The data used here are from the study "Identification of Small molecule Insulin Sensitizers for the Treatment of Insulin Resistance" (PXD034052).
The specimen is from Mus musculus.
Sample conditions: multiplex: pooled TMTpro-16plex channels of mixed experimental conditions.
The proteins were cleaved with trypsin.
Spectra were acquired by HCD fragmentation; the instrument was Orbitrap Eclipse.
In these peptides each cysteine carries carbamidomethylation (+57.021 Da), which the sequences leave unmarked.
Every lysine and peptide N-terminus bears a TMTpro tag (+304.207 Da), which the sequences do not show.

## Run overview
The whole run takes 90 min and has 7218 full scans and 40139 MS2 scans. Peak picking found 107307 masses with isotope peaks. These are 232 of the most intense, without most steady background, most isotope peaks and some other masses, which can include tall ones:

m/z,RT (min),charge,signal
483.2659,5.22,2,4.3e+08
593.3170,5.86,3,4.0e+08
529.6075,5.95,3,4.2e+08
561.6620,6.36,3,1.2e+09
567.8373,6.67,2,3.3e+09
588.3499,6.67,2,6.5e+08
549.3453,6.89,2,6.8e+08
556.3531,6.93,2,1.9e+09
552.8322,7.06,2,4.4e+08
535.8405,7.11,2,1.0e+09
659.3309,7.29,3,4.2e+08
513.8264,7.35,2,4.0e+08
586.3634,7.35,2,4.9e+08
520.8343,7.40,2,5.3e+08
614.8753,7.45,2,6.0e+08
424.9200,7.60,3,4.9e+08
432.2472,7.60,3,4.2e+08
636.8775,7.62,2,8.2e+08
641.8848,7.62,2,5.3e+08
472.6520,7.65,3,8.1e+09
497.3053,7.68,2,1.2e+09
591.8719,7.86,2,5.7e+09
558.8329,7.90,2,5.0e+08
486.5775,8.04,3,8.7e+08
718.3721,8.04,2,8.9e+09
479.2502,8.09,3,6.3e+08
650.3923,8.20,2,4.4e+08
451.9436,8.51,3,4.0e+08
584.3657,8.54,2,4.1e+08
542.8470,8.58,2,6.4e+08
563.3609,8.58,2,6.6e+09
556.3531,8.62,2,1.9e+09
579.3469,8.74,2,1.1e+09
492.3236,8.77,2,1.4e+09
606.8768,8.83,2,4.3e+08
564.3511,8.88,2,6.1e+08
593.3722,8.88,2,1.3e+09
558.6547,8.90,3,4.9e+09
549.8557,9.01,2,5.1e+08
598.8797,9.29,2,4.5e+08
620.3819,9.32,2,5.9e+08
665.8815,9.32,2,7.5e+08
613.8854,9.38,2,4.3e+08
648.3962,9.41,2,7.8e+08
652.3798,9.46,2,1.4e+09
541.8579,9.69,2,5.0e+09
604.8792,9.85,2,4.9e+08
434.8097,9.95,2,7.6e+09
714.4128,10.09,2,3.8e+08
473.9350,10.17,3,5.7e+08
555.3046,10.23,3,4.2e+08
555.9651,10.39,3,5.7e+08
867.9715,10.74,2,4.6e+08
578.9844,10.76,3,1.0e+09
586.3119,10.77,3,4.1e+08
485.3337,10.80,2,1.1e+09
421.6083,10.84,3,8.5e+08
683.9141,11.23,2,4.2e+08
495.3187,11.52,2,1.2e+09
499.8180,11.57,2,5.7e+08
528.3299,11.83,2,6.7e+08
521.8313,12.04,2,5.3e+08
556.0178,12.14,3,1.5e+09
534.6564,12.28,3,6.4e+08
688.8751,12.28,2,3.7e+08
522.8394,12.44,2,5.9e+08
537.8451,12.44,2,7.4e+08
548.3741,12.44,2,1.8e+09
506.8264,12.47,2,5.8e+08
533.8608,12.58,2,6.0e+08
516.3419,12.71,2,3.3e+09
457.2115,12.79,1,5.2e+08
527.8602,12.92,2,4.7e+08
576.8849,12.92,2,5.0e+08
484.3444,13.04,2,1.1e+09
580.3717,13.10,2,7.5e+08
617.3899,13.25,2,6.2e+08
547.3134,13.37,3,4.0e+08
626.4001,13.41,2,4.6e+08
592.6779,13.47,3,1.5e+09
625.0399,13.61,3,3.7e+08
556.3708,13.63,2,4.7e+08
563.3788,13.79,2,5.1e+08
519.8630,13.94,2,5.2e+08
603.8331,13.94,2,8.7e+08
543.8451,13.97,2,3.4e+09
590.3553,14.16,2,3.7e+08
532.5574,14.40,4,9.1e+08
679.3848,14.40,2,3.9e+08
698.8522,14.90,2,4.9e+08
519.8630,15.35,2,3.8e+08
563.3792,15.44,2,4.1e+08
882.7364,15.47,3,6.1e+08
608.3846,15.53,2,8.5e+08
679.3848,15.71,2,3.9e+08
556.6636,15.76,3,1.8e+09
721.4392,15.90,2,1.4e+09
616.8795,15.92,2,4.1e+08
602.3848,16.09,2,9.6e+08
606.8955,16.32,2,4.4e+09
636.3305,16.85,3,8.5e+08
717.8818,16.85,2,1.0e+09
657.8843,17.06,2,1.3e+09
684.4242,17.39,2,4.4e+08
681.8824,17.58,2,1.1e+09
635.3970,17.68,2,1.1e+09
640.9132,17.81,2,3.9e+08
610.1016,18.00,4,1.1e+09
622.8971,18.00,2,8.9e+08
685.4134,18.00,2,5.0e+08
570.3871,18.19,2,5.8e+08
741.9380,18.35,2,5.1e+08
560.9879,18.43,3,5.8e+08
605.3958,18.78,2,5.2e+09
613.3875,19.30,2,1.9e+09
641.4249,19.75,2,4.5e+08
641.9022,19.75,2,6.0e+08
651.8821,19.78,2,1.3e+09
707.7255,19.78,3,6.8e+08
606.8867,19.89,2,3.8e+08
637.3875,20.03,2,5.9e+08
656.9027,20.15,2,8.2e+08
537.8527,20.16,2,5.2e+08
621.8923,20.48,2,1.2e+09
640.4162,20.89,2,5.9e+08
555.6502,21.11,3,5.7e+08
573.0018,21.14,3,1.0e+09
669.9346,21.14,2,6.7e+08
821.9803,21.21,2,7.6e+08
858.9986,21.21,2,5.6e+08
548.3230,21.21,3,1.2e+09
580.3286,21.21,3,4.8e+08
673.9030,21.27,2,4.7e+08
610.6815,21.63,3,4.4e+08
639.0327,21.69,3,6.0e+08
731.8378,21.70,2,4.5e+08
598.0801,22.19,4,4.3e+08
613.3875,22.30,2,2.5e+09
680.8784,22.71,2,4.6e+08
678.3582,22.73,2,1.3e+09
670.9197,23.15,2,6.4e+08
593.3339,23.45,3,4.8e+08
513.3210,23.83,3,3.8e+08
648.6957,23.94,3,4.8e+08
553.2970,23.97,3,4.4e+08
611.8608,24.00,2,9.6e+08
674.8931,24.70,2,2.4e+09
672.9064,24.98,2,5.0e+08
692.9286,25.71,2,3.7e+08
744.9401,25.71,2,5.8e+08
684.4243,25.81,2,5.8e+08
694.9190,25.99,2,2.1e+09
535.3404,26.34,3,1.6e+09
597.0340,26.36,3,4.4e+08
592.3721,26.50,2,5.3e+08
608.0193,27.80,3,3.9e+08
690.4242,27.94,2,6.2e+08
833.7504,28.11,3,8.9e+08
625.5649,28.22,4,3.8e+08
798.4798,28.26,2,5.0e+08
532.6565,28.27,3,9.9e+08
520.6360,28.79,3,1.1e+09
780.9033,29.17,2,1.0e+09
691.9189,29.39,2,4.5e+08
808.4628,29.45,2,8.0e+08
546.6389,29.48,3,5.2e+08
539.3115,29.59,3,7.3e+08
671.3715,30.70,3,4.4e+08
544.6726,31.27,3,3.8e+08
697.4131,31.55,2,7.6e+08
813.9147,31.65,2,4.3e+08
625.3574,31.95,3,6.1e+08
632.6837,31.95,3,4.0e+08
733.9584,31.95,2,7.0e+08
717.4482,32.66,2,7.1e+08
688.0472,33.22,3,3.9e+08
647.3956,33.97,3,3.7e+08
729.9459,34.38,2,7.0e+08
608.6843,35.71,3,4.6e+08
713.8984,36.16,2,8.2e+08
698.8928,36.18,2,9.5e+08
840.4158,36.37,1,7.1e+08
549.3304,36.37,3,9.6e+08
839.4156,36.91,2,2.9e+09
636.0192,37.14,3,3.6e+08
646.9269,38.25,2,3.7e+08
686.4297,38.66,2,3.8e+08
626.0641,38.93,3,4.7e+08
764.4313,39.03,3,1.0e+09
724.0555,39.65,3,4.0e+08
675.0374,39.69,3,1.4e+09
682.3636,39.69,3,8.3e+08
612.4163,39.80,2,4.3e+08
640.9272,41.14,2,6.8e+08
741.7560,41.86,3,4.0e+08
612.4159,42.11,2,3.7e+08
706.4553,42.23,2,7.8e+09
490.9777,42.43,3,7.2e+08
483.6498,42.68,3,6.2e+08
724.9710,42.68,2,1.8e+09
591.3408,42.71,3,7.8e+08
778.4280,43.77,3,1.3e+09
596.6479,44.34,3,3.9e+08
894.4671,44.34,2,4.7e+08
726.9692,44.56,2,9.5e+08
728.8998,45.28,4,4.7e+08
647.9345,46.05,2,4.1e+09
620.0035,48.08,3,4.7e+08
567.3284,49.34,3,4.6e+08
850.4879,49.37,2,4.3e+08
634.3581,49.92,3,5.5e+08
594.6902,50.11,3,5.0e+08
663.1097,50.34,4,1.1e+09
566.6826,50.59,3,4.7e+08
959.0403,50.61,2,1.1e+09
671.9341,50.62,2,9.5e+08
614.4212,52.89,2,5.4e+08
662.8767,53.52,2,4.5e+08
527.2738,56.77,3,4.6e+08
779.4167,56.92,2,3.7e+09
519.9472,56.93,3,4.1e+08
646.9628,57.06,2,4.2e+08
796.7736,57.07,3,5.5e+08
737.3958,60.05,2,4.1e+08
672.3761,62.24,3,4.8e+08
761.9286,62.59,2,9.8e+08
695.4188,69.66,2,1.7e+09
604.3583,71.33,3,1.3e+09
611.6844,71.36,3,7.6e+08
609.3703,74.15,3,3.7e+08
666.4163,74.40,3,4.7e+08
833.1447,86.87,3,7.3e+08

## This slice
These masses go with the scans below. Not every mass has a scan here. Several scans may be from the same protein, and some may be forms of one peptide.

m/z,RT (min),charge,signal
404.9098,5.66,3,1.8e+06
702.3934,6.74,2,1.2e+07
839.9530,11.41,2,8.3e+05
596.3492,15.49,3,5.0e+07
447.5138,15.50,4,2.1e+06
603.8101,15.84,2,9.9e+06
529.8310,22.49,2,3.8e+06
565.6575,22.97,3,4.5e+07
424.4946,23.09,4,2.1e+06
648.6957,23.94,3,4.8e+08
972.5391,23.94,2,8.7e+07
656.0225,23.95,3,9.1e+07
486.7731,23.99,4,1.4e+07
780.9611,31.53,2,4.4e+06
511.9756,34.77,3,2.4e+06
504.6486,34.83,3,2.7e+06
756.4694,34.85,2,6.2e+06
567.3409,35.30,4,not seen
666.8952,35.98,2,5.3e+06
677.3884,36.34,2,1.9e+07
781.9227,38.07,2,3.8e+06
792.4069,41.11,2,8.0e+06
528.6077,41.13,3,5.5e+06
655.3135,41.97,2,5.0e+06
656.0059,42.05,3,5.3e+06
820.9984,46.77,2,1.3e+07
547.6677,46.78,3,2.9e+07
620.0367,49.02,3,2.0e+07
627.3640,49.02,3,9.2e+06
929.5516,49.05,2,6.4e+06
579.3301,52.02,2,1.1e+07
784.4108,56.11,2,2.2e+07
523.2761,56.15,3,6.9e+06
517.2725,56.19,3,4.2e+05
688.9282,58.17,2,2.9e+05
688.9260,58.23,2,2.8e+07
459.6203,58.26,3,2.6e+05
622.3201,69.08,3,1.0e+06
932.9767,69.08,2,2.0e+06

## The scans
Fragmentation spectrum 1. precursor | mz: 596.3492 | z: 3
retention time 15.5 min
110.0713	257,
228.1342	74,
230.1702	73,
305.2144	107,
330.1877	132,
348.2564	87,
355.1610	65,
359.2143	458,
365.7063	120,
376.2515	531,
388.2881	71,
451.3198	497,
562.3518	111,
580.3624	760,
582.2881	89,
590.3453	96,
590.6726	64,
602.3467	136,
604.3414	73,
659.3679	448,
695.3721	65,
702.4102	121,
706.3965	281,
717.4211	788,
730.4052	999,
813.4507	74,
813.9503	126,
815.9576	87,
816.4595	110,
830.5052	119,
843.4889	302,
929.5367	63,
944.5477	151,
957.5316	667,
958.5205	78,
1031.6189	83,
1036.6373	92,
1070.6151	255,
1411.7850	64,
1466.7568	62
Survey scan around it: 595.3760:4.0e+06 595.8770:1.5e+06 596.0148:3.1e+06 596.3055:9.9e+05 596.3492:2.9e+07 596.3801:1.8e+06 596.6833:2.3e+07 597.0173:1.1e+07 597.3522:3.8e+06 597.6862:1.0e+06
Ion assignments: 451.3198 [y1 +K], 580.3624 [y2 +E], 717.4211 [y3 +H], 359.2143 [y3++], 830.5052 [y4 +I], 944.5477 [y5 +N], 1411.7850 [y10], 706.3965 [y10++], 376.2515 [b1 +A], 602.3467 [b3 +PE], 659.3679 [b4 +G], 730.4052 [b5 +A], 843.4889 [b6 +L], 957.5316 [b7 +N], 1070.6151 [b8 +I], 604.3414 [b9++ +H], 562.3518 [y2-H2O], 348.2564 [a1], 702.4102 [a5], 929.5367 [a7], 590.3453 [precursor-H2O+++], 590.6726 [precursor-NH3+++], 228.1342 [int(LN)], 355.1610 [int(PEGA)], 582.2881 [int(PEGALN)], 110.0713 [immonium H], 305.2144 [intact tag]
Match: APEGALNIHEK
Chance of being right: 99%
From: Phosphatidylinositol transfer protein alpha isoform (Pitpna, P53810)

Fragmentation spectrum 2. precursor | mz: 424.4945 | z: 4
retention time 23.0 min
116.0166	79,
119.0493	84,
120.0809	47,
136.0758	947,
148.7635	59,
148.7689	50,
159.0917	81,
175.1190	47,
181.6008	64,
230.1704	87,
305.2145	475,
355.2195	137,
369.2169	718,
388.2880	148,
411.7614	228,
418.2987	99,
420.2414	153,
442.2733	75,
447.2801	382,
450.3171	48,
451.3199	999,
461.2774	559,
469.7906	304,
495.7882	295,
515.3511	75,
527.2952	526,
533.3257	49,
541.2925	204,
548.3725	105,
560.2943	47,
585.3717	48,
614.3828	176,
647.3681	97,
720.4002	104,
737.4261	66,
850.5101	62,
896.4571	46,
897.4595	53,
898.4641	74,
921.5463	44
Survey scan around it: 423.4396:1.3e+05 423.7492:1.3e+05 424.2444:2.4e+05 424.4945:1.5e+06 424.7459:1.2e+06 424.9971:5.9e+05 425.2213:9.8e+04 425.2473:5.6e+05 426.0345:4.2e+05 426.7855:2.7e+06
Ion assignments: 451.3199 [y1 +K], 614.3828 [y2 +Y], 737.4261 [b3 +RFE], 369.2169 [b3++], 850.5101 [b4 +I], 921.5463 [b5 +A], 461.2774 [b5++], 541.2925 [b6++ +C], 720.4002 [b3-NH3], 420.2414 [precursor-NH3++++], 120.0809 [immonium F], 136.0758 [immonium Y], 305.2145 [intact tag]
Match: RFEIACYK
Chance of being right: 95%
From: Ribosome maturation protein SBDS (Sbds, P70122)

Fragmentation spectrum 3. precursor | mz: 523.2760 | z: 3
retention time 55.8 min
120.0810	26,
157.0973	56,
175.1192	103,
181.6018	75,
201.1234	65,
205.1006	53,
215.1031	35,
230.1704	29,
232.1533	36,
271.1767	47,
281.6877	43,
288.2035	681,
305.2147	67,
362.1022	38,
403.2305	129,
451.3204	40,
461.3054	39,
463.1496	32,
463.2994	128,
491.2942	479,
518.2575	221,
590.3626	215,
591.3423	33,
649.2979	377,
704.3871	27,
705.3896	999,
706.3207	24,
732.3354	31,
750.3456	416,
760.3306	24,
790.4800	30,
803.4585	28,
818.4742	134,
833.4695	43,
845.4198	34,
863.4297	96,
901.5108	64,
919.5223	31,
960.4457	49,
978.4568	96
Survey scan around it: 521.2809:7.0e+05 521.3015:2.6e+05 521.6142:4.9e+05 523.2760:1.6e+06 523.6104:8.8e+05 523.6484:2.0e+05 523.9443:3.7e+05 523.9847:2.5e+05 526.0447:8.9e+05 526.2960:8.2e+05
Ion assignments: 175.1192 [y1 +R], 288.2035 [y2 +I], 403.2305 [y3 +D], 518.2575 [y4 +D], 649.2979 [y5 +M], 750.3456 [y6 +T], 863.4297 [y7 +L], 978.4568 [y8 +D], 491.2942 [b1 +W], 590.3626 [b2 +V], 705.3896 [b3 +D], 818.4742 [b4 +L], 919.5223 [b5 +T], 271.1767 [y2-NH3], 732.3354 [y6-H2O], 845.4198 [y7-H2O], 960.4457 [y8-H2O], 901.5108 [b5-H2O], 463.2994 [a1], 790.4800 [a4], 215.1031 [int(VD)], 362.1022 [int(MDD)], 463.1496 [int(TMDD)], 305.2147 [intact tag]
Match: WVDLTMDDIR
Chance of being right: 99%
From: Phosphatidylinositol transfer protein alpha isoform (Pitpna, P53810)

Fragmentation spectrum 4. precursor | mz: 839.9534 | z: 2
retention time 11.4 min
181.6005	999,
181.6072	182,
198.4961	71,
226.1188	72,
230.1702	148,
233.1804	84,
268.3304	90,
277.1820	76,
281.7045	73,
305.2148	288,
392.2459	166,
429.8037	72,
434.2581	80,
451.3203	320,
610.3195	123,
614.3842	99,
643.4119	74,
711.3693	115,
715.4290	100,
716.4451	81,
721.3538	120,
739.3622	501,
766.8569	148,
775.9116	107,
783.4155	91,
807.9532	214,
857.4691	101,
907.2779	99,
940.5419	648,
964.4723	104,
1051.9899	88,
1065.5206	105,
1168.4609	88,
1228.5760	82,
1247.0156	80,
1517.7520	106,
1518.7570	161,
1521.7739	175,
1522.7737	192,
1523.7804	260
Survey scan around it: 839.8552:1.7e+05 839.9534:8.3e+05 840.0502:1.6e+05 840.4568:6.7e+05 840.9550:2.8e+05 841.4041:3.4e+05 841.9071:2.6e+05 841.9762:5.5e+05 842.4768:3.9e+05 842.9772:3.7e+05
Ion assignments: 451.3203 [y1 +K], 614.3842 [y2 +Y], 715.4290 [y3 +T], 940.5419 [y5 +PQ], 392.2459 [b1 +S], 610.3195 [b3 +MS], 739.3622 [b4 +E], 964.4723 [b6 +PQ], 1065.5206 [b7 +T], 1228.5760 [b8 +Y], 721.3538 [b4-H2O], 711.3693 [a4], 305.2148 [intact tag]
Match: SMSEPQTYK
Chance of being right: 99%
From: Sodium/potassium-transporting ATPase subunit beta-3 (Atp1b3, P97370)

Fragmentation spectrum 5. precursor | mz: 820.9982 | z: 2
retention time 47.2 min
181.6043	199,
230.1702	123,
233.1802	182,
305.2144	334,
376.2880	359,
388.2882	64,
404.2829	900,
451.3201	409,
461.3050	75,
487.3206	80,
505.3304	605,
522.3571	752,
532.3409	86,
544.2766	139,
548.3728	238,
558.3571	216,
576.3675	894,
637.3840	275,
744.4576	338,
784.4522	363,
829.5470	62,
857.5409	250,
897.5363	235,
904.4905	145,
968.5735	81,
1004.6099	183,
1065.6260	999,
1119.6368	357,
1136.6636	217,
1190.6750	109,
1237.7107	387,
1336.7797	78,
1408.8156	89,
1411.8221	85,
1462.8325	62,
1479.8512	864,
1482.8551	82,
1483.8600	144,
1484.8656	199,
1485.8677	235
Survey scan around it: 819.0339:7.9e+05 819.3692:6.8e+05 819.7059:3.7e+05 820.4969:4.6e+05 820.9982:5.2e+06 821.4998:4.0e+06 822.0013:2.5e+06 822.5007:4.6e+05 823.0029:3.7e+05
Ion assignments: 451.3201 [y1 +K], 522.3571 [y2 +A], 637.3840 [y3 +D], 784.4522 [y4 +F], 897.5363 [y5 +L], 968.5735 [y6 +A], 1065.6260 [y7 +P], 1136.6636 [y8 +A], 1237.7107 [y9 +T], 404.2829 [b1 +V], 505.3304 [b2 +T], 576.3675 [b3 +A], 744.4576 [b5 +PA], 857.5409 [b6 +L], 1004.6099 [b7 +F], 1119.6368 [b8 +D], 1190.6750 [b9 +A], 487.3206 [b2-H2O], 558.3571 [b3-H2O], 376.2880 [a1], 548.3728 [a3], 829.5470 [a6], 544.2766 [int(PALFD)], 305.2144 [intact tag]
Match: VTAPALFDAK
Chance of being right: 99%
From: Annexin A3 (Anxa3, O35639)

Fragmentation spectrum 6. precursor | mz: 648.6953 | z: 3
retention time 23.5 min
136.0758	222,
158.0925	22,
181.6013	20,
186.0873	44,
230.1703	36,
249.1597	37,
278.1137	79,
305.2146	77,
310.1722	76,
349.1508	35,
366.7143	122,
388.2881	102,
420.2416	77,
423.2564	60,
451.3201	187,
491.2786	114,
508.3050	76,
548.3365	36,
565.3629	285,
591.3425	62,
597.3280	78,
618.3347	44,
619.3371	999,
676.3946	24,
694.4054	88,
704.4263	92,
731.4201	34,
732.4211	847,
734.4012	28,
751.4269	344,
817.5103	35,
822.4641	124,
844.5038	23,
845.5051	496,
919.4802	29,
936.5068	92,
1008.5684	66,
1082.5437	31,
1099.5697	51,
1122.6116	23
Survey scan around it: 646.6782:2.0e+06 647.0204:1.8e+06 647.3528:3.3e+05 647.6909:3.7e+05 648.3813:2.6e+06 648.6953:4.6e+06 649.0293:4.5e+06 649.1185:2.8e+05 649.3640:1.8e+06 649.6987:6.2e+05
Ion assignments: 451.3201 [y1 +K], 565.3629 [y2 +N], 694.4054 [y3 +E], 751.4269 [y4 +G], 822.4641 [y5 +A], 936.5068 [y6 +N], 1099.5697 [y7 +Y], 420.2416 [b1 +D], 491.2786 [b2 +A], 619.3371 [b3 +Q], 732.4211 [b4 +I], 845.5051 [b5 +L], 1008.5684 [b6 +Y], 1122.6116 [b7 +N], 548.3365 [y2-NH3], 676.3946 [y3-H2O], 734.4012 [y4-NH3], 919.4802 [y6-NH3], 1082.5437 [y7-NH3], 591.3425 [a3], 704.4263 [a4], 817.5103 [a5], 158.0925 [int(NA-CO)], 186.0873 [int(NA)], 278.1137 [int(YN)], 349.1508 [int(YNA)], 136.0758 [immonium Y], 305.2146 [intact tag]
Match: DAQILYNAGENK
Chance of being right: 99%
From: Annexin A3 (Anxa3, O35639)

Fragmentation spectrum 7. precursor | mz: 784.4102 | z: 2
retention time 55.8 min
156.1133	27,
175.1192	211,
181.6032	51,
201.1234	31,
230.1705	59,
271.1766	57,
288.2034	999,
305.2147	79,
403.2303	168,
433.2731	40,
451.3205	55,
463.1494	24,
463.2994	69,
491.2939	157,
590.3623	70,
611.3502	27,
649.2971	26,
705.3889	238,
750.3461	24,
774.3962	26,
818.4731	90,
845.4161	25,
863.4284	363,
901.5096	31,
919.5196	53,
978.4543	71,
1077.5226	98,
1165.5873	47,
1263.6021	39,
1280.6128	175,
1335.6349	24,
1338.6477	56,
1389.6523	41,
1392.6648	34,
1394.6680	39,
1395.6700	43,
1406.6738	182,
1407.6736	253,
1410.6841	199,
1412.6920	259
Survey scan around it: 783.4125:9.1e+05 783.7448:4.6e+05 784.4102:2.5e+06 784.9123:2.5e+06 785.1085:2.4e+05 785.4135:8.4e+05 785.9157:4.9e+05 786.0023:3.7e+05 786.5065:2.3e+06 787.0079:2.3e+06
Same neutral mass as scan 3, at another charge and at about the same time. Shared peaks include scan 3's b5, y1, y2, y3, y5, y6, y7 and y8.
Ion assignments: 175.1192 [y1 +R], 288.2034 [y2 +I], 403.2303 [y3 +D], 649.2971 [y5 +MD], 750.3461 [y6 +T], 863.4284 [y7 +L], 978.4543 [y8 +D], 1077.5226 [y9 +V], 491.2939 [b1 +W], 590.3623 [b2 +V], 705.3889 [b3 +D], 818.4731 [b4 +L], 919.5196 [b5 +T], 1165.5873 [b7 +MD], 1280.6128 [b8 +D], 271.1766 [y2-NH3], 845.4161 [y7-H2O], 901.5096 [b5-H2O], 463.2994 [a1], 463.1494 [int(TMDD)], 305.2147 [intact tag]
Match: WVDLTMDDIR
Chance of being right: 99%
From: Phosphatidylinositol transfer protein alpha isoform (Pitpna, P53810)

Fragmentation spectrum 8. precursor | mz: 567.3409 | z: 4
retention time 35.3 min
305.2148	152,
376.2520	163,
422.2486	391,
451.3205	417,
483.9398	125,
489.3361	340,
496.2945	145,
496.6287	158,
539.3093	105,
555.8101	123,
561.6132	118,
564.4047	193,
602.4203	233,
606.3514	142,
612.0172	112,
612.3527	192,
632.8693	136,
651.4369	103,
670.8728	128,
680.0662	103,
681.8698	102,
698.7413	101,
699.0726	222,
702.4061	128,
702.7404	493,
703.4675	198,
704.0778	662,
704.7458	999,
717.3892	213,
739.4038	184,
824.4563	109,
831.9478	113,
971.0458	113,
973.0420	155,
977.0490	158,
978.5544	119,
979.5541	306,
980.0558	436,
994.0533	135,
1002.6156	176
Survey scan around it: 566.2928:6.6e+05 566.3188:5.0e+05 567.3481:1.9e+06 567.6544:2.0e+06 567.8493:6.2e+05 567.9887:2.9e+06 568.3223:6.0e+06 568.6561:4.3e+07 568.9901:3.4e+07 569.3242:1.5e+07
Ion assignments: 451.3205 [y1 +K], 564.4047 [y2 +L], 651.4369 [y3 +S], 632.8693 [y8++], 422.2486 [y8+++], 376.2520 [b1 +A], 489.3361 [b2 +L], 602.4203 [b3 +L], 703.4675 [b4 +T], 1002.6156 [b7 +LAD], 496.2945 [b11+++], 539.3093 [b12+++ +E], 681.8698 [y9-NH3++], 717.3892 [y10-NH3++], 824.4563 [y12-NH3++], 305.2148 [intact tag], 496.6287 [b11+++ 13C]
Match: ALLTLADGRRDESLK
Chance of being right: 99%
From: Annexin A3 (Anxa3, O35639)

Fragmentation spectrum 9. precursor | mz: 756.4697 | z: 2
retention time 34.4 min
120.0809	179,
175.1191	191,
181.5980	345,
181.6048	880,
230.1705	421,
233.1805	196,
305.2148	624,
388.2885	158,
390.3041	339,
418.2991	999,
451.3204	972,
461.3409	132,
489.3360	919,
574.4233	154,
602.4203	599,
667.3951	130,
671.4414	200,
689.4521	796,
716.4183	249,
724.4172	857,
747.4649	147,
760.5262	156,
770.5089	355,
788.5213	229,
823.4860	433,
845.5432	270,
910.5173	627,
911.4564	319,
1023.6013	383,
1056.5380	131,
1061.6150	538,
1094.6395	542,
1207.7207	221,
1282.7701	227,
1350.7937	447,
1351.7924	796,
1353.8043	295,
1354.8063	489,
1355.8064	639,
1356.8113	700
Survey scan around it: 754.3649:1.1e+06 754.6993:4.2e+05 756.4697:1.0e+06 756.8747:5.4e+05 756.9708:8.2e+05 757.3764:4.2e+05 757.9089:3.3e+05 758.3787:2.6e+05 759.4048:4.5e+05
Ion assignments: 451.3204 [y1 +K], 667.3951 [y3 +TD], 724.4172 [y4 +G], 823.4860 [y5 +V], 910.5173 [y6 +S], 1023.6013 [y7 +L], 1094.6395 [y8 +A], 418.2991 [b1 +L], 489.3360 [b2 +A], 602.4203 [b3 +L], 689.4521 [b4 +S], 788.5213 [b5 +V], 845.5432 [b6 +G], 1061.6150 [b8 +TD], 671.4414 [b4-H2O], 770.5089 [b5-H2O], 390.3041 [a1], 461.3409 [a2], 574.4233 [a3], 760.5262 [a5], 747.4649 [precursor-H2O++], 305.2148 [intact tag]
Match: LALSVGTDK
Chance of being right: 99%
From: p21-activated protein kinase-interacting protein 1 (Pak1ip1, Q9DCE5)

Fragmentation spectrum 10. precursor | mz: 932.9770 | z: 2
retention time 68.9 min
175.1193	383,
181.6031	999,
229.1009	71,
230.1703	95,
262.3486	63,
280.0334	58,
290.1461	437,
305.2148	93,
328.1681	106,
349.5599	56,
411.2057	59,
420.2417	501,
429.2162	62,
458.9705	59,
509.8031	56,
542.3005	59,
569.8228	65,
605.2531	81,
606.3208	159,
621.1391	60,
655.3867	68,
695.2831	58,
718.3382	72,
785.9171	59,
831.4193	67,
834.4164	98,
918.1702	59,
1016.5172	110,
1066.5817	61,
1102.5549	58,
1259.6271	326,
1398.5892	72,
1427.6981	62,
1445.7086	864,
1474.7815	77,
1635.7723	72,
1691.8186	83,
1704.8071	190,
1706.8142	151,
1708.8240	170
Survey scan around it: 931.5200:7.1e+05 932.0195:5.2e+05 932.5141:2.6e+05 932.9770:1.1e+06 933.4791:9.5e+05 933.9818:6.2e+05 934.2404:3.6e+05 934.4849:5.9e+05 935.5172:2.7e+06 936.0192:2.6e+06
Ion assignments: 175.1193 [y1 +R], 290.1461 [y2 +D], 605.2531 [y5 +AED], 718.3382 [y6 +I], 831.4193 [y7 +L], 1259.6271 [y11], 1445.7086 [y12 +W], 420.2417 [b1 +D], 606.3208 [b2 +W], 834.4164 [b4 +PM], 1427.6981 [y12-H2O], 1016.5172 [b6-H2O], 229.1009 [int(PM)], 328.1681 [int(PMV)], 429.2162 [int(PMVT)], 542.3005 [int(PMVTL)], 655.3867 [int(PMVTLI)], 305.2148 [intact tag]
Match: DWPMVTLIAEDDR
Chance of being right: 99%
From: Ubiquitin thioesterase otulin (Otulin, Q3UCV8)

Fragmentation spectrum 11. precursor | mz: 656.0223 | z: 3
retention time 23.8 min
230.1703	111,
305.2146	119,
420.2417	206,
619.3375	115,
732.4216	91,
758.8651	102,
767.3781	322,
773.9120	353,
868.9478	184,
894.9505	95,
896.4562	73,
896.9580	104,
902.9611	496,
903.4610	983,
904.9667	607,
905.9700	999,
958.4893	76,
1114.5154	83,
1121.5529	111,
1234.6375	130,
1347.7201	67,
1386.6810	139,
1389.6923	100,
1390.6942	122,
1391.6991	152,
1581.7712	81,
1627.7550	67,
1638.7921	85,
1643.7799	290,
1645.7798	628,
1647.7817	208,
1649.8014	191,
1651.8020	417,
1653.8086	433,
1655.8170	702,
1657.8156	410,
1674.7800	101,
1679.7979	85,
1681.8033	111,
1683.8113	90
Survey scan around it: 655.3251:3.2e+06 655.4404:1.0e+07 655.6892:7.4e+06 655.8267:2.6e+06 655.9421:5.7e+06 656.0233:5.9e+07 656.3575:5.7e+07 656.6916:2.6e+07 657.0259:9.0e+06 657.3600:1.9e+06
Ion assignments: 958.4893 [y6], 1121.5529 [y7 +Y], 1234.6375 [y8 +L], 1347.7201 [y9 +I], 773.9120 [y11++ +AQ], 420.2417 [b1 +D], 619.3375 [b3 +AQ], 732.4216 [b4 +I], 305.2146 [intact tag]
Match: DAQILYNAGENK with a sodium ion in place of a proton (+21.982 Da); the site is not settled
Chance of being right: 40%
From: Annexin A3 (Anxa3, O35639), if the peptide is right

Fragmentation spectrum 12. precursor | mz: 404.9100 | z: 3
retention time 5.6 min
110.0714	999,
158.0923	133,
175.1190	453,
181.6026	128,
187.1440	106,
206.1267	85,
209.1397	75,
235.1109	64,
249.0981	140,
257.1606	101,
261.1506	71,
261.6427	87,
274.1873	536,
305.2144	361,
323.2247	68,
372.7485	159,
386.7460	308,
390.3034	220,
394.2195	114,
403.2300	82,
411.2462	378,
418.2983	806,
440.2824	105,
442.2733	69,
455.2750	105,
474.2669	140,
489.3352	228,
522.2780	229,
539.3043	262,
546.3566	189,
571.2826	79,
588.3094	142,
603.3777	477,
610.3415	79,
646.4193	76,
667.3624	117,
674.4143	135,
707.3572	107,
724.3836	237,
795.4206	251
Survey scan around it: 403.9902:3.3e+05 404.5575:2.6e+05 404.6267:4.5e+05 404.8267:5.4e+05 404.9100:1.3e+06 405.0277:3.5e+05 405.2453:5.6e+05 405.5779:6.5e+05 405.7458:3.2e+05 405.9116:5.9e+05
Ion assignments: 175.1190 [y1 +R], 274.1873 [y2 +V], 411.2462 [y3 +H], 206.1267 [y3++], 539.3043 [y4 +Q], 610.3415 [y5 +A], 667.3624 [y6 +G], 724.3836 [y7 +G], 795.4206 [y8 +A], 418.2983 [b1 +L], 489.3352 [b2 +A], 546.3566 [b3 +G], 603.3777 [b4 +G], 674.4143 [b5 +A], 158.0923 [y1-NH3], 257.1606 [y2-NH3], 394.2195 [y3-NH3], 522.2780 [y4-NH3], 261.6427 [y4-NH3++], 707.3572 [y7-NH3], 390.3034 [a1], 646.4193 [a5], 110.0714 [immonium H], 305.2144 [intact tag]
Match: LAGGAQHVR
Chance of being right: 99%
From: WW domain-containing transcription regulator protein 1 (Wwtr1, Q9EPK5)

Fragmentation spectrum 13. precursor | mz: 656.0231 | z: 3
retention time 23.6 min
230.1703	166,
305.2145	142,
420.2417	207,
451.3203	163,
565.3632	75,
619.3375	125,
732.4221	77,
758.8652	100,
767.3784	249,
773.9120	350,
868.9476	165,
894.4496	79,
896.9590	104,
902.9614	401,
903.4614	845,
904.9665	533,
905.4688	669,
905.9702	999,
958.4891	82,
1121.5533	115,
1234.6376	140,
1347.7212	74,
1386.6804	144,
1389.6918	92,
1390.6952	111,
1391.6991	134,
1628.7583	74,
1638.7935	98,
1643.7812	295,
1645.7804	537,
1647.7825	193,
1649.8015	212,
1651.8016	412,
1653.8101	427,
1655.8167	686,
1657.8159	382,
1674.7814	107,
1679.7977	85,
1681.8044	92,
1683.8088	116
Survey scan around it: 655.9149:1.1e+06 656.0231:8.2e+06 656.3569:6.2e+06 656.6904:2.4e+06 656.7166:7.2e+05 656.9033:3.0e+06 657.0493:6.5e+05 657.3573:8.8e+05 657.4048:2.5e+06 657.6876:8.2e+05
Ion assignments: 451.3203 [y1 +K], 565.3632 [y2 +N], 958.4891 [y6], 1121.5533 [y7 +Y], 1234.6376 [y8 +L], 1347.7212 [y9 +I], 773.9120 [y11++ +AQ], 420.2417 [b1 +D], 619.3375 [b3 +AQ], 732.4221 [b4 +I], 305.2145 [intact tag]
Match: DAQILYNAGENK with a sodium ion in place of a proton (+21.982 Da); the site is not settled
Chance of being right: 40%
From: Annexin A3 (Anxa3, O35639), if the peptide is right

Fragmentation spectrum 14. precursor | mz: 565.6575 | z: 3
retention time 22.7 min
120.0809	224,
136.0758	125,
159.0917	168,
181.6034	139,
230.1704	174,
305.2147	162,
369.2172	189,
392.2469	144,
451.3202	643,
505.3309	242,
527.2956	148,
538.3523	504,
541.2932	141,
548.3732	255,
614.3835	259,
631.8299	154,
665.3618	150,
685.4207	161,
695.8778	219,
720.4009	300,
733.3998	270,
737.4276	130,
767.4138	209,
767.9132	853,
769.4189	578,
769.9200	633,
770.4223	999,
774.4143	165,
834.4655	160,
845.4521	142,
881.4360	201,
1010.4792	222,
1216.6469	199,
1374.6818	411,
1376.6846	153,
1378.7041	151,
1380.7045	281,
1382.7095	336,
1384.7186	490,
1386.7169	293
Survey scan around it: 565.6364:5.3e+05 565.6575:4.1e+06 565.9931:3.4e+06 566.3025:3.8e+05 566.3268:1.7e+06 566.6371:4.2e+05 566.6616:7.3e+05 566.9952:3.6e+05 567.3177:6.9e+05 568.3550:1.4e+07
Same neutral mass as scan 2, at another charge and at about the same time. Recurring here: that scan's b3, b3++, b6++, y1 and y2.
Ion assignments: 451.3202 [y1 +K], 614.3835 [y2 +Y], 774.4143 [y3 +C], 845.4521 [y4 +A], 737.4276 [b3 +RFE], 369.2172 [b3++], 541.2932 [b6++ +IAC], 1216.6469 [y7-H2O], 720.4009 [b3-NH3], 120.0809 [immonium F], 136.0758 [immonium Y], 305.2147 [intact tag]
Match: RFEIACYK
Chance of being right: 99%
From: Ribosome maturation protein SBDS (Sbds, P70122)

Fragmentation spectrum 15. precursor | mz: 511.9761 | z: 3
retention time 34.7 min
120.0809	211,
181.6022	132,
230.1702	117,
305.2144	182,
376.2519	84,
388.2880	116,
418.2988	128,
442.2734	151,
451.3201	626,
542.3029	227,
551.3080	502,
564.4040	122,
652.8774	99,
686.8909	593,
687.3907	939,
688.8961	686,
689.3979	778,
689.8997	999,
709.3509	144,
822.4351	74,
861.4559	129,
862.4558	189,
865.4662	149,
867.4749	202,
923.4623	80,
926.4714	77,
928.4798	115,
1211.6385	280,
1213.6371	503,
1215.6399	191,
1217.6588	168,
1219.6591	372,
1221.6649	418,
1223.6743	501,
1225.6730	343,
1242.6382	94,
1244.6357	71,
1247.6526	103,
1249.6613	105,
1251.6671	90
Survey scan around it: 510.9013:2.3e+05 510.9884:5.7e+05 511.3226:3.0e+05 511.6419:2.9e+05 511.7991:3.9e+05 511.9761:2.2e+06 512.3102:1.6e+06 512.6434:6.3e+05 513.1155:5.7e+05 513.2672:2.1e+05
Ion assignments: 451.3201 [y1 +K], 564.4040 [y2 +I], 376.2519 [b1 +A], 709.3509 [b4 +M[Oxidation]EG], 822.4351 [b5 +I], 120.0809 [immonium F], 305.2144 [intact tag]
Match: AM[Oxidation]EGIFIK at M+1
Chance of being right: 20%
Competing matches: LALSVGTDK with a sodium ion in place of a proton (+21.982 Da) (unlocalised) (15%)
Another sequence also explains some of the peaks.
From: Stromal cell-derived factor 2-like protein 1 (Sdf2l1, Q9ESP1), if the peptide is right

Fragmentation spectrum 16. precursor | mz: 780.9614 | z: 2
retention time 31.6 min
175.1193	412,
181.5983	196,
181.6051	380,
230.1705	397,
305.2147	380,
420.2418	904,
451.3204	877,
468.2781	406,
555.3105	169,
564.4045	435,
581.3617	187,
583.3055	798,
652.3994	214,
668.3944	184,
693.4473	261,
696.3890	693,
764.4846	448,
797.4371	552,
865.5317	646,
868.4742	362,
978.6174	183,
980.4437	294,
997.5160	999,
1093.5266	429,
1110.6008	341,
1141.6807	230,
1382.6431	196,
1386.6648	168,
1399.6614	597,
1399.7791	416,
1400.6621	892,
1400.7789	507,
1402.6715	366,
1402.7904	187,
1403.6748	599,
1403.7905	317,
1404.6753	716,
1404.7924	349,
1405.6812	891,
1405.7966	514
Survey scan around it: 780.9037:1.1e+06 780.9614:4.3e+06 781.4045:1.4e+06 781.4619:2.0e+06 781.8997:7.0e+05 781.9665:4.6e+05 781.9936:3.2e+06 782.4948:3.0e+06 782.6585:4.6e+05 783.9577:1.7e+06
Ion assignments: 451.3204 [y1 +K], 564.4045 [y2 +I], 693.4473 [y3 +E], 764.4846 [y4 +A], 865.5317 [y5 +T], 978.6174 [y6 +I], 1141.6807 [y7 +Y], 420.2418 [b1 +D], 583.3055 [b2 +Y], 696.3890 [b3 +I], 797.4371 [b4 +T], 868.4742 [b5 +A], 997.5160 [b6 +E], 1110.6008 [b7 +I], 555.3105 [a2], 668.3944 [a3], 305.2147 [intact tag]
Match: DYITAEIK
Chance of being right: 99%
From: Prefoldin subunit 6 (Pfdn6, Q03958)

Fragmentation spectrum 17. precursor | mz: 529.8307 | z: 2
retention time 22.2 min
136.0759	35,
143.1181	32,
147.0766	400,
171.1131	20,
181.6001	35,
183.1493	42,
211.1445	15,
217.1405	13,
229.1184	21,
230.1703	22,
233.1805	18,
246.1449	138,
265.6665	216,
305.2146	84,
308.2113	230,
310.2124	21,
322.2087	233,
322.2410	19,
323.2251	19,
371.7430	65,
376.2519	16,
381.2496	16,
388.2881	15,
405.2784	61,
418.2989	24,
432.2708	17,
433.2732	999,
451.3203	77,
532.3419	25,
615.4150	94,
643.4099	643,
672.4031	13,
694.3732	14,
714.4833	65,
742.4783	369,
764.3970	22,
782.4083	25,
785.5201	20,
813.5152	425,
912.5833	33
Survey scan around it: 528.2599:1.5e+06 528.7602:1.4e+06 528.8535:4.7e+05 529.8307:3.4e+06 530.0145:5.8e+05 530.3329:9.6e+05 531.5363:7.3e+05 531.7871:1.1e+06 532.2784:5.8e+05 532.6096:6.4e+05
Ion assignments: 147.0766 [y1 +Q], 246.1449 [y2 +V], 433.2732 [b1 +Q], 643.4099 [b3 +PL], 742.4783 [b4 +V], 813.5152 [b5 +A], 912.5833 [b6 +V], 229.1184 [y2-NH3], 405.2784 [a1], 615.4150 [a3], 714.4833 [a4], 785.5201 [a5], 143.1181 [int(VA-CO)], 171.1131 [int(VA)], 183.1493 [int(PL-CO)], 211.1445 [int(PL)], 310.2124 [int(PLV)], 381.2496 [int(PLVA)], 305.2146 [intact tag]
Match: QPLVAVQ
Chance of being right: 95%
From: Sodium/potassium-transporting ATPase subunit beta-3 (Atp1b3, P97370)

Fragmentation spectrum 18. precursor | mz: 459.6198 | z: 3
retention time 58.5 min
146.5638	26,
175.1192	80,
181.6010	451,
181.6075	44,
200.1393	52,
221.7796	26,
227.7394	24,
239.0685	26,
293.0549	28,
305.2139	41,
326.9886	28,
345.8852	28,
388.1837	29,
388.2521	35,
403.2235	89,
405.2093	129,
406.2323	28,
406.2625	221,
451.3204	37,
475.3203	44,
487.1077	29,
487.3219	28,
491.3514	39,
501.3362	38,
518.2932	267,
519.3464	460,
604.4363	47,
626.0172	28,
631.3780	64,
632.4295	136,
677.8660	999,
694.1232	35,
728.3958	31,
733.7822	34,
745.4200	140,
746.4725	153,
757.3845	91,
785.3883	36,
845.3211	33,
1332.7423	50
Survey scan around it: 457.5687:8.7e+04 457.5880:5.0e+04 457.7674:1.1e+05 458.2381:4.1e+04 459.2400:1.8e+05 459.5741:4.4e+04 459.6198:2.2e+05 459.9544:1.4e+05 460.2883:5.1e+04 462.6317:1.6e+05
Ion assignments: 175.1192 [y1 +R], 405.2093 [y3 +TE], 518.2932 [y4 +L], 631.3780 [y5 +I], 745.4200 [y6 +N], 406.2625 [b1 +T], 519.3464 [b2 +L], 632.4295 [b3 +I], 746.4725 [b4 +N], 388.1837 [y3-NH3], 728.3958 [y6-NH3], 501.3362 [b2-H2O], 491.3514 [a2], 604.4363 [a3], 305.2139 [intact tag]
Match: TLINILTER
Chance of being right: 99%
From: Annexin A3 (Anxa3, O35639)

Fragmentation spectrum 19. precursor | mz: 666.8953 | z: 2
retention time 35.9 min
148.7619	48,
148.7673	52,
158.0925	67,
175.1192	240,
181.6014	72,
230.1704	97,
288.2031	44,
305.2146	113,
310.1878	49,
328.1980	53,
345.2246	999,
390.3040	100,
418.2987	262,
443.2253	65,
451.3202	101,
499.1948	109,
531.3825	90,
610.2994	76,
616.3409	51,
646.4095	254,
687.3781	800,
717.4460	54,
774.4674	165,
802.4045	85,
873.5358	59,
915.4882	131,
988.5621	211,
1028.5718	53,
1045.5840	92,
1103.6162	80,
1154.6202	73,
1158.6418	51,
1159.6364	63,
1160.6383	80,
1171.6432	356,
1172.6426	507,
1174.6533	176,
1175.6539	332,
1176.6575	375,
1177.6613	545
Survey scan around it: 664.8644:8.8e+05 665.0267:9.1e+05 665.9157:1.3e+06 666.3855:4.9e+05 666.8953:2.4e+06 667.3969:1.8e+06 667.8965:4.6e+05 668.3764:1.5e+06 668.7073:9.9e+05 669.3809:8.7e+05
Ion assignments: 175.1192 [y1 +R], 288.2031 [y2 +L], 345.2246 [y3 +G], 616.3409 [y6 +GVD], 687.3781 [y7 +A], 802.4045 [y8 +D], 915.4882 [y9 +I], 418.2987 [b1 +L], 531.3825 [b2 +I], 646.4095 [b3 +D], 717.4460 [b4 +A], 774.4674 [b5 +G], 873.5358 [b6 +V], 988.5621 [b7 +D], 1045.5840 [b8 +G], 158.0925 [y1-NH3], 328.1980 [y3-NH3], 443.2253 [y4-NH3], 390.3040 [a1], 305.2146 [intact tag]
Match: LIDAGVDGLR
Chance of being right: 99%
From: Inosine-5'-monophosphate dehydrogenase 1 (Impdh1, P50096)

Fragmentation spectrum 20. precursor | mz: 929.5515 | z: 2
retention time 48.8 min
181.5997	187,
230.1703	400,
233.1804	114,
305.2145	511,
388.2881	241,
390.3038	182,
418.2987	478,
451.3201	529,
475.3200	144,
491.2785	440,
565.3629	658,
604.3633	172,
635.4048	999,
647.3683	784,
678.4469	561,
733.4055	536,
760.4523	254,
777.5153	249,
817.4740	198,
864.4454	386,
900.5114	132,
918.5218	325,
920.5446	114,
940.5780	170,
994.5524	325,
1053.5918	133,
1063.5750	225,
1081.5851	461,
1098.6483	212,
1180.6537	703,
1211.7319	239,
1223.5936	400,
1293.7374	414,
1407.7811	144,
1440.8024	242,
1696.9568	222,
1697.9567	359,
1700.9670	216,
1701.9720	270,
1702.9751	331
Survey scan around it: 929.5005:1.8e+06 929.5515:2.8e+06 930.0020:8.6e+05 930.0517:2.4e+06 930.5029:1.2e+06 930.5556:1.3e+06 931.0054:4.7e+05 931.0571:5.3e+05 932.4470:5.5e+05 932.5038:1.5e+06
Ion assignments: 451.3201 [y1 +K], 565.3629 [y2 +N], 678.4469 [y3 +I], 777.5153 [y4 +V], 940.5780 [y5 +Y], 1098.6483 [y7 +GT], 1211.7319 [y8 +L], 1440.8024 [y11 +GGD], 418.2987 [b1 +L], 475.3200 [b2 +G], 647.3683 [b4 +GD], 760.4523 [b5 +L], 817.4740 [b6 +G], 918.5218 [b7 +T], 1081.5851 [b8 +Y], 1180.6537 [b9 +V], 1293.7374 [b10 +I], 1407.7811 [b11 +N], 900.5114 [b7-H2O], 1063.5750 [b8-H2O], 390.3038 [a1], 1053.5918 [a8], 920.5446 [precursor-H2O++], 305.2145 [intact tag]
Match: LGGDLGTYVINK
Chance of being right: 99%
From: Frataxin, mitochondrial (Fxn, O35943)

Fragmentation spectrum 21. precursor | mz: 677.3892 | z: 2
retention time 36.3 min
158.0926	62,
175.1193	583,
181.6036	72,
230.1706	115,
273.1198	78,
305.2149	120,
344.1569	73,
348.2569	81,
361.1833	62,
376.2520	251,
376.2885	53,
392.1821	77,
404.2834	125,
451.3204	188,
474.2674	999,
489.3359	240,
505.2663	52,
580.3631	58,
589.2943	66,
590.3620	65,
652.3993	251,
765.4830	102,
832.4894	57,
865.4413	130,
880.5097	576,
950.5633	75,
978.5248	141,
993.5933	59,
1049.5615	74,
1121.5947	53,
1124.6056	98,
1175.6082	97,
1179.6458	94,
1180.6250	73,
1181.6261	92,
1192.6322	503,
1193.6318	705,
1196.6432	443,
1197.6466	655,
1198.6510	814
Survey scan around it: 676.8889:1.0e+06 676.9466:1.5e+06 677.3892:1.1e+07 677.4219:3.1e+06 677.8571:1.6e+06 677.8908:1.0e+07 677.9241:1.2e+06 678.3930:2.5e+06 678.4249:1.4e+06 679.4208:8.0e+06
Ion assignments: 175.1193 [y1 +R], 361.1833 [y3 +AD], 474.2674 [y4 +I], 589.2943 [y5 +D], 865.4413 [y7 +YI], 978.5248 [y8 +I], 376.2520 [b1 +A], 489.3359 [b2 +I], 652.3993 [b3 +Y], 765.4830 [b4 +I], 880.5097 [b5 +D], 993.5933 [b6 +I], 158.0926 [y1-NH3], 273.1198 [y2-NH3], 344.1569 [y3-NH3], 348.2569 [a1], 392.1821 [int(YID)], 505.2663 [int(IYID)], 305.2149 [intact tag]
Match: AIYIDIADR
Chance of being right: 99%
From: Phosphatidylinositol transfer protein alpha isoform (Pitpna, P53810)

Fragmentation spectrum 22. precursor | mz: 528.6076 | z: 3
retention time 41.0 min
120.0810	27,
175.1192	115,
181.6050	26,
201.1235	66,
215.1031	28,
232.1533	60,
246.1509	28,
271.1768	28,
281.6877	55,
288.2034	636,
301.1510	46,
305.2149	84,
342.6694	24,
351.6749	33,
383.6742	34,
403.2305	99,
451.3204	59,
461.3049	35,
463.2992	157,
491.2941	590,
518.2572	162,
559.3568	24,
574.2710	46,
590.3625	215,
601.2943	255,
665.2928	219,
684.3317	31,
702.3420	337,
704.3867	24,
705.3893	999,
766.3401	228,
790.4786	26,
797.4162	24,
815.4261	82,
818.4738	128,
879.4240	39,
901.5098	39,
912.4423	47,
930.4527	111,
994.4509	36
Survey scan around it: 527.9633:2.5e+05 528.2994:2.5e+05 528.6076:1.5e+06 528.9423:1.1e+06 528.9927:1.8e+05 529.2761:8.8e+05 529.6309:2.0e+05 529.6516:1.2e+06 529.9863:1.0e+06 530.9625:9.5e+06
Compared with scan 3, this peptide measures about 15.99 Da heavier. The peaks in common include scan 3's b1, b2, b3, b4, y1, y2, y3 and y4. Shifted by that mass: scan 3's y5 to 665.2928, y6 to 766.3401, y7 to 879.4240, y8 to 994.4509.
Ion assignments: 175.1192 [y1 +R], 288.2034 [y2 +I], 403.2305 [y3 +D], 518.2572 [y4 +D], 665.2928 [y5 +M[Oxidation]], 766.3401 [y6 +T], 383.6742 [y6++], 879.4240 [y7 +L], 994.4509 [y8 +D], 491.2941 [b1 +W], 590.3625 [b2 +V], 705.3893 [b3 +D], 818.4738 [b4 +L], 271.1768 [y2-NH3], 601.2943 [y5-CH4SO], 702.3420 [y6-CH4SO], 351.6749 [y6-CH4SO++], 815.4261 [y7-CH4SO], 930.4527 [y8-CH4SO], 901.5098 [b5-H2O], 463.2992 [a1], 790.4786 [a4], 215.1031 [int(VD)], 305.2149 [intact tag]
Match: WVDLTM[Oxidation]DDIR
Chance of being right: 99%
From: Phosphatidylinositol transfer protein alpha isoform (Pitpna, P53810)

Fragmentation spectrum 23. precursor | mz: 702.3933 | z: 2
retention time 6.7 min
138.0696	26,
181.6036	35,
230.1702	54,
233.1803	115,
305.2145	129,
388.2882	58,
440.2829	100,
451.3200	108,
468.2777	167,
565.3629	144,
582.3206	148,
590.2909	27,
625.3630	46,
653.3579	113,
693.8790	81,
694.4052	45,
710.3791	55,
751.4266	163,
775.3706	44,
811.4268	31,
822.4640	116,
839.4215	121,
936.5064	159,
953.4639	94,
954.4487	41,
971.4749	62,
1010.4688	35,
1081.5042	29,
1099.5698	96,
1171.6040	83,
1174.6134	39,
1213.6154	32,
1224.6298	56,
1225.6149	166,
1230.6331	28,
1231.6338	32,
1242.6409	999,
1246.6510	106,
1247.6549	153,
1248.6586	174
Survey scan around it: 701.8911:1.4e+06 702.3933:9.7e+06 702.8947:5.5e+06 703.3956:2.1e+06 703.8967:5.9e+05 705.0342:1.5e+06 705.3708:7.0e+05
Against scan 6, this peptide measures about 540.29 Da lighter. Recurring here: that scan's y1, y2, y3, y4, y5 and y6. Moved by the same mass: scan 6's b6 to 468.2777 (b1 here), b7 to 582.3206 (b2 here).
Ion assignments: 451.3200 [y1 +K], 565.3629 [y2 +N], 694.4052 [y3 +E], 751.4266 [y4 +G], 822.4640 [y5 +A], 936.5064 [y6 +N], 468.2777 [b1 +Y], 582.3206 [b2 +N], 653.3579 [b3 +A], 710.3791 [b4 +G], 839.4215 [b5 +E], 953.4639 [b6 +N], 440.2829 [a1], 625.3630 [a3], 811.4268 [a5], 693.8790 [precursor-NH3++], 305.2145 [intact tag]
Match: YNAGENK
Chance of being right: 99%
From: Annexin A3 (Anxa3, O35639)

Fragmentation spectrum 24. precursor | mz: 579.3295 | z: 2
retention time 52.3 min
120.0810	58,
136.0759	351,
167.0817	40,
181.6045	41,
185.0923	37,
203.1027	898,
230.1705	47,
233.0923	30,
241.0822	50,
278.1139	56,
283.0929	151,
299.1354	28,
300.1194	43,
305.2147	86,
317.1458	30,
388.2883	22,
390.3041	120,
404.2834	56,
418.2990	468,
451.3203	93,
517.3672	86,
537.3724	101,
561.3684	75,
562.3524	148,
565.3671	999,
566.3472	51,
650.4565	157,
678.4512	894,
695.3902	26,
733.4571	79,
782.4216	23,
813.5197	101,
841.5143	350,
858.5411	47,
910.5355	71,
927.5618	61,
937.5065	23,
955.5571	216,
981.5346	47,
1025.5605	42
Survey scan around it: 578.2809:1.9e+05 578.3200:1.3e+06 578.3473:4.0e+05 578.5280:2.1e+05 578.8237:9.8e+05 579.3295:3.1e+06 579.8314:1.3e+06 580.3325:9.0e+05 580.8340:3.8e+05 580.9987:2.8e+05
Ion assignments: 203.1027 [y2 +PS], 317.1458 [y3 +N], 418.2990 [b1 +L], 565.3671 [b2 +F], 678.4512 [b3 +I], 841.5143 [b4 +Y], 955.5571 [b5 +N], 185.0923 [y2-H2O], 299.1354 [y3-H2O], 300.1194 [y3-NH3], 390.3041 [a1], 537.3724 [a2], 650.4565 [a3], 813.5197 [a4], 927.5618 [a5], 278.1139 [int(YN)], 120.0810 [immonium F], 136.0759 [immonium Y], 305.2147 [intact tag]
Match: LFIYNPS
Chance of being right: 95%
From: Sodium/potassium-transporting ATPase subunit beta-3 (Atp1b3, P97370)

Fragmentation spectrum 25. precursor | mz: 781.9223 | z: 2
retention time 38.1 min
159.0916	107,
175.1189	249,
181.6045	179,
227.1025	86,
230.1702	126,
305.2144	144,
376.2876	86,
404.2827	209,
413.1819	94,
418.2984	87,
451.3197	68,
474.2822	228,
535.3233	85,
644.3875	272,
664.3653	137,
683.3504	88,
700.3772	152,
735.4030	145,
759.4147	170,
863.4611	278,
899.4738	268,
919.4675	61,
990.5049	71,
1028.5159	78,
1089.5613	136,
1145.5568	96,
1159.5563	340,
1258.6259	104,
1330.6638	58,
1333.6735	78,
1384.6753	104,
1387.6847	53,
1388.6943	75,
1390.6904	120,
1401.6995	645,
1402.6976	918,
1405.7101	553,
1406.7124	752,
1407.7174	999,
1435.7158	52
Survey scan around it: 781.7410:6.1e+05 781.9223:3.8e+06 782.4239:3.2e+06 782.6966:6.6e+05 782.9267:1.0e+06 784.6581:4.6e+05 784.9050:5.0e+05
Ion assignments: 175.1189 [y1 +R], 474.2822 [y3 +WL], 700.3772 [y5 +PE], 899.4738 [y7 +AQ], 1028.5159 [y8 +E], 1159.5563 [y9 +M], 404.2827 [b1 +V], 535.3233 [b2 +M], 664.3653 [b3 +E], 735.4030 [b4 +A], 863.4611 [b5 +Q], 1089.5613 [b7 +PE], 683.3504 [y5-NH3], 376.2876 [a1], 413.1819 [int(PEW)], 159.0916 [immonium W], 305.2144 [intact tag]
Match: VMEAQPEWLR
Chance of being right: 99%
From: Protein bicaudal D homolog 2 (Bicd2, Q921C5)

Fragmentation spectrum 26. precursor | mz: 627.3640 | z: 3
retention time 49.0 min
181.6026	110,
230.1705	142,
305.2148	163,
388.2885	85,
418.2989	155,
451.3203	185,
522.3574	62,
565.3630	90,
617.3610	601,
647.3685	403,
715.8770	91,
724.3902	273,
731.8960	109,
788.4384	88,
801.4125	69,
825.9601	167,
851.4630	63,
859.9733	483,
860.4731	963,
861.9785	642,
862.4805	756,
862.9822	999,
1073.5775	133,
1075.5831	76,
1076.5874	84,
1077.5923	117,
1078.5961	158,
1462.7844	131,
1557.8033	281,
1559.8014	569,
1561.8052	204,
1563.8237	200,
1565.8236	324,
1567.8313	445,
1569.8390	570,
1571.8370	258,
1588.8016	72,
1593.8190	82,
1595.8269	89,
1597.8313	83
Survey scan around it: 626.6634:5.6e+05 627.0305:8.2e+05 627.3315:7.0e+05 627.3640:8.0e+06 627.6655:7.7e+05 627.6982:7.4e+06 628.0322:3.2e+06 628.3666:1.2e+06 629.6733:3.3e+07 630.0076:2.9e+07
Ion assignments: no assignments
Match: not identified

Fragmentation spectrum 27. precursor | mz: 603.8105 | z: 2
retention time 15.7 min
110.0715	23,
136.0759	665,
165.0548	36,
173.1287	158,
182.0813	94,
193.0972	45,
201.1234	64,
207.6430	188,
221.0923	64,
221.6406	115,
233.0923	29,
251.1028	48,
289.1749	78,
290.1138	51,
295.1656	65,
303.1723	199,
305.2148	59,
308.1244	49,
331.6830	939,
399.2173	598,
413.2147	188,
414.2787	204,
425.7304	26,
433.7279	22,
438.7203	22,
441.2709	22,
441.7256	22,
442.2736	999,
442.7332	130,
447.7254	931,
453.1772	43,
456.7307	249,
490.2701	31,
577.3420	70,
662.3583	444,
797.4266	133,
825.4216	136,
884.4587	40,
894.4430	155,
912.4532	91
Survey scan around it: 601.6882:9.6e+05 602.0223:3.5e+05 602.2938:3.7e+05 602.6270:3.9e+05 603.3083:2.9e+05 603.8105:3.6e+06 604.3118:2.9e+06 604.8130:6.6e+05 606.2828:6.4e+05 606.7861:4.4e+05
Ion assignments: 182.0813 [y1 +Y], 295.1656 [y2 +L], 442.2736 [b1 +H], 662.3583 [b3 +YG], 825.4216 [b4 +Y], 413.2147 [b4++], 912.4532 [b5 +S], 456.7307 [b5++], 894.4430 [b5-H2O], 447.7254 [b5-H2O++], 414.2787 [a1], 577.3420 [a2], 797.4266 [a4], 884.4587 [a5], 173.1287 [int(SL-CO)], 193.0972 [int(YG-CO)], 201.1234 [int(SL)], 221.0923 [int(YG)], 233.0923 [int(YS-H2O)], 251.1028 [int(YS)], 290.1138 [int(GYS-H2O)], 308.1244 [int(GYS)], 110.0715 [immonium H], 136.0759 [immonium Y], 305.2148 [intact tag]
Match: HYGYSLY
Chance of being right: 95%
From: Annexin A3 (Anxa3, O35639)

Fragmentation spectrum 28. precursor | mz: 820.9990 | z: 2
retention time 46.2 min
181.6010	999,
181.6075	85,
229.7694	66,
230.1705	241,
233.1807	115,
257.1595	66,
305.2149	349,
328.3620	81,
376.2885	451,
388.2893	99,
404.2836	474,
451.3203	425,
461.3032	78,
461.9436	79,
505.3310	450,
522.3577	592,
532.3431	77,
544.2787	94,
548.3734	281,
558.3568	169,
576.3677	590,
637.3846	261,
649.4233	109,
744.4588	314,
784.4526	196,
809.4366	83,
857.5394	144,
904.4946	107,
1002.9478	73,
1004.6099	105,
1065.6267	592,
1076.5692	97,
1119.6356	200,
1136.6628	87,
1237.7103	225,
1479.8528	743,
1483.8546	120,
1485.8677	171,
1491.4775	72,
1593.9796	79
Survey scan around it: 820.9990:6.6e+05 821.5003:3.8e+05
The same precursor as scan 5. The peaks in common include that scan's b8, y1, y2, y3, y4, y7, y8 and y9.
Ion assignments: 451.3203 [y1 +K], 522.3577 [y2 +A], 637.3846 [y3 +D], 784.4526 [y4 +F], 1065.6267 [y7 +PAL], 1136.6628 [y8 +A], 1237.7103 [y9 +T], 404.2836 [b1 +V], 505.3310 [b2 +T], 576.3677 [b3 +A], 744.4588 [b5 +PA], 857.5394 [b6 +L], 1004.6099 [b7 +F], 1119.6356 [b8 +D], 558.3568 [b3-H2O], 376.2885 [a1], 548.3734 [a3], 544.2787 [int(PALFD)], 305.2149 [intact tag]
Match: VTAPALFDAK
Chance of being right: 99%
From: Annexin A3 (Anxa3, O35639)

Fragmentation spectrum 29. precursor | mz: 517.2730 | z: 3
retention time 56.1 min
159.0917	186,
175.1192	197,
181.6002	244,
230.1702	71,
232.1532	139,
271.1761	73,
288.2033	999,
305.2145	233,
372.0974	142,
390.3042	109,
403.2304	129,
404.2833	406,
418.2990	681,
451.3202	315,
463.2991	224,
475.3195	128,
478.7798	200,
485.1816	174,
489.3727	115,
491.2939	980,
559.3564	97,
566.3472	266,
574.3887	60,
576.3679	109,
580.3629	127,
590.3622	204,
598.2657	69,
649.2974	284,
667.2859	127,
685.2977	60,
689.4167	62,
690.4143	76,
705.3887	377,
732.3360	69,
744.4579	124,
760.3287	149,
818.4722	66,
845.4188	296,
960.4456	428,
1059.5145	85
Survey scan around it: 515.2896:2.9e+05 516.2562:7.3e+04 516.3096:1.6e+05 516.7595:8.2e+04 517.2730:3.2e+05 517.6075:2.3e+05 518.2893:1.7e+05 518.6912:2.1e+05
Compared with scan 7, the neutral mass is about 18.01 Da lighter. Recurring here: scan 7's b1, b2, b3, b4, y1, y2, y3 and y5. Shifted by that mass: scan 7's y6 to 732.3360, y7 to 845.4188, y8 to 960.4456, y9 to 1059.5145.
Ion assignments: 175.1192 [y1 +R], 288.2033 [y2 +I], 403.2304 [y3 +D], 649.2974 [y5 +MD], 732.3360 [y6 +T[Dehydrated]], 845.4188 [y7 +L], 960.4456 [y8 +D], 1059.5145 [y9 +V], 491.2939 [b1 +W], 590.3622 [b2 +V], 705.3887 [b3 +D], 818.4722 [b4 +L], 271.1761 [y2-NH3], 463.2991 [a1], 159.0917 [immonium W], 305.2145 [intact tag]
Match: WVDLT[Dehydrated]MDDIR
Chance of being right: 90%
From: Phosphatidylinositol transfer protein alpha isoform (Pitpna, P53810)

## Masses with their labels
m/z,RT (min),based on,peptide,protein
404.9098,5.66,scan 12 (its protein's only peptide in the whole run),LAGGAQHVR,Wwtr1 (rests on one peptide)
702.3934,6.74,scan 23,YNAGENK,Anxa3
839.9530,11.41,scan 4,SMSEPQTYK,Atp1b3
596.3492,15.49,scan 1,APEGALNIHEK,Pitpna
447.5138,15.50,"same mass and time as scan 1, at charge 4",APEGALNIHEK,Pitpna
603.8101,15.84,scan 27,HYGYSLY,Anxa3
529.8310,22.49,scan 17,QPLVAVQ,Atp1b3
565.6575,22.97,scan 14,RFEIACYK,Sbds
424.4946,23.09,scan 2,RFEIACYK,Sbds
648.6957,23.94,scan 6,DAQILYNAGENK,Anxa3
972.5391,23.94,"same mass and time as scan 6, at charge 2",DAQILYNAGENK,Anxa3
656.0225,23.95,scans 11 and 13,"DAQILYNAGENK plus a sodium ion in place of a proton (+21.982 Da), site not determined (only a guess)","Anxa3, if the peptide is right"
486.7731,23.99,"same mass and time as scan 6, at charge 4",DAQILYNAGENK,Anxa3
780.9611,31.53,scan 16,DYITAEIK,Pfdn6
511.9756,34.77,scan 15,AM[Oxidation]EGIFIK at M+1 (only a guess),"Sdf2l1, if the peptide is right"
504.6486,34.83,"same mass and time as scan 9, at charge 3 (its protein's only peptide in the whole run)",LALSVGTDK,Pak1ip1 (rests on one peptide)
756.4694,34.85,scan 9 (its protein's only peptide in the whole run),LALSVGTDK,Pak1ip1 (rests on one peptide)
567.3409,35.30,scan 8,ALLTLADGRRDESLK,Anxa3
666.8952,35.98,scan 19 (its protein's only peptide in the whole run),LIDAGVDGLR,Impdh1 (rests on one peptide)
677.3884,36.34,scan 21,AIYIDIADR,Pitpna
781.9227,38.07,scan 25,VMEAQPEWLR,Bicd2
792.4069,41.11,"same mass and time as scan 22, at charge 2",WVDLTM[Oxidation]DDIR,Pitpna
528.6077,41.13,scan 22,WVDLTM[Oxidation]DDIR,Pitpna
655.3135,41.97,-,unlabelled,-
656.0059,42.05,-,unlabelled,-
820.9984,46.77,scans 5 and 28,VTAPALFDAK,Anxa3
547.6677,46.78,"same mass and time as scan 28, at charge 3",VTAPALFDAK,Anxa3
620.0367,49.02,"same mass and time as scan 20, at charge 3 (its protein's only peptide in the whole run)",LGGDLGTYVINK,Fxn (rests on one peptide)
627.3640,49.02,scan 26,unlabelled,-
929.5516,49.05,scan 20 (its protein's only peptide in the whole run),LGGDLGTYVINK,Fxn (rests on one peptide)
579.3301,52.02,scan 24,LFIYNPS,Atp1b3
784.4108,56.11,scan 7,WVDLTMDDIR,Pitpna
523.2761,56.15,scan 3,WVDLTMDDIR,Pitpna
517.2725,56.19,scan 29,WVDLT[Dehydrated]MDDIR,Pitpna
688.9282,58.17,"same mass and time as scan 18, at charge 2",TLINILTER,Anxa3
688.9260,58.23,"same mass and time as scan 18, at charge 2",TLINILTER,Anxa3
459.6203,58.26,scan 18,TLINILTER,Anxa3
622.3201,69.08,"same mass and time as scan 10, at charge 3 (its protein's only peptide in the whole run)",DWPMVTLIAEDDR,Otulin (rests on one peptide)
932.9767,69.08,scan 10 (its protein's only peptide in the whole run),DWPMVTLIAEDDR,Otulin (rests on one peptide)

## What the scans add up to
- Scans 1, 3, 7, 21, 22 and 29: 3 peptides of Phosphatidylinositol transfer protein alpha isoform (Pitpna, P53810). These scans cover residues 77-87, 139-147 and 236-245 of its 271 residues.
- Scans 4, 17 and 24: 3 peptides of Sodium/potassium-transporting ATPase subunit beta-3 (Atp1b3, P97370). These scans cover residues 18-24, 96-104 and 227-233 of its 278 residues.
- Scans 5, 6, 8, 18, 23, 27 and 28: 6 peptides of Annexin A3 (Anxa3, O35639). These scans cover residues 40-48, 88-97, 155-169, 178-189 and 294-300 of its 323 residues. Scans 11 and 13 may belong here too.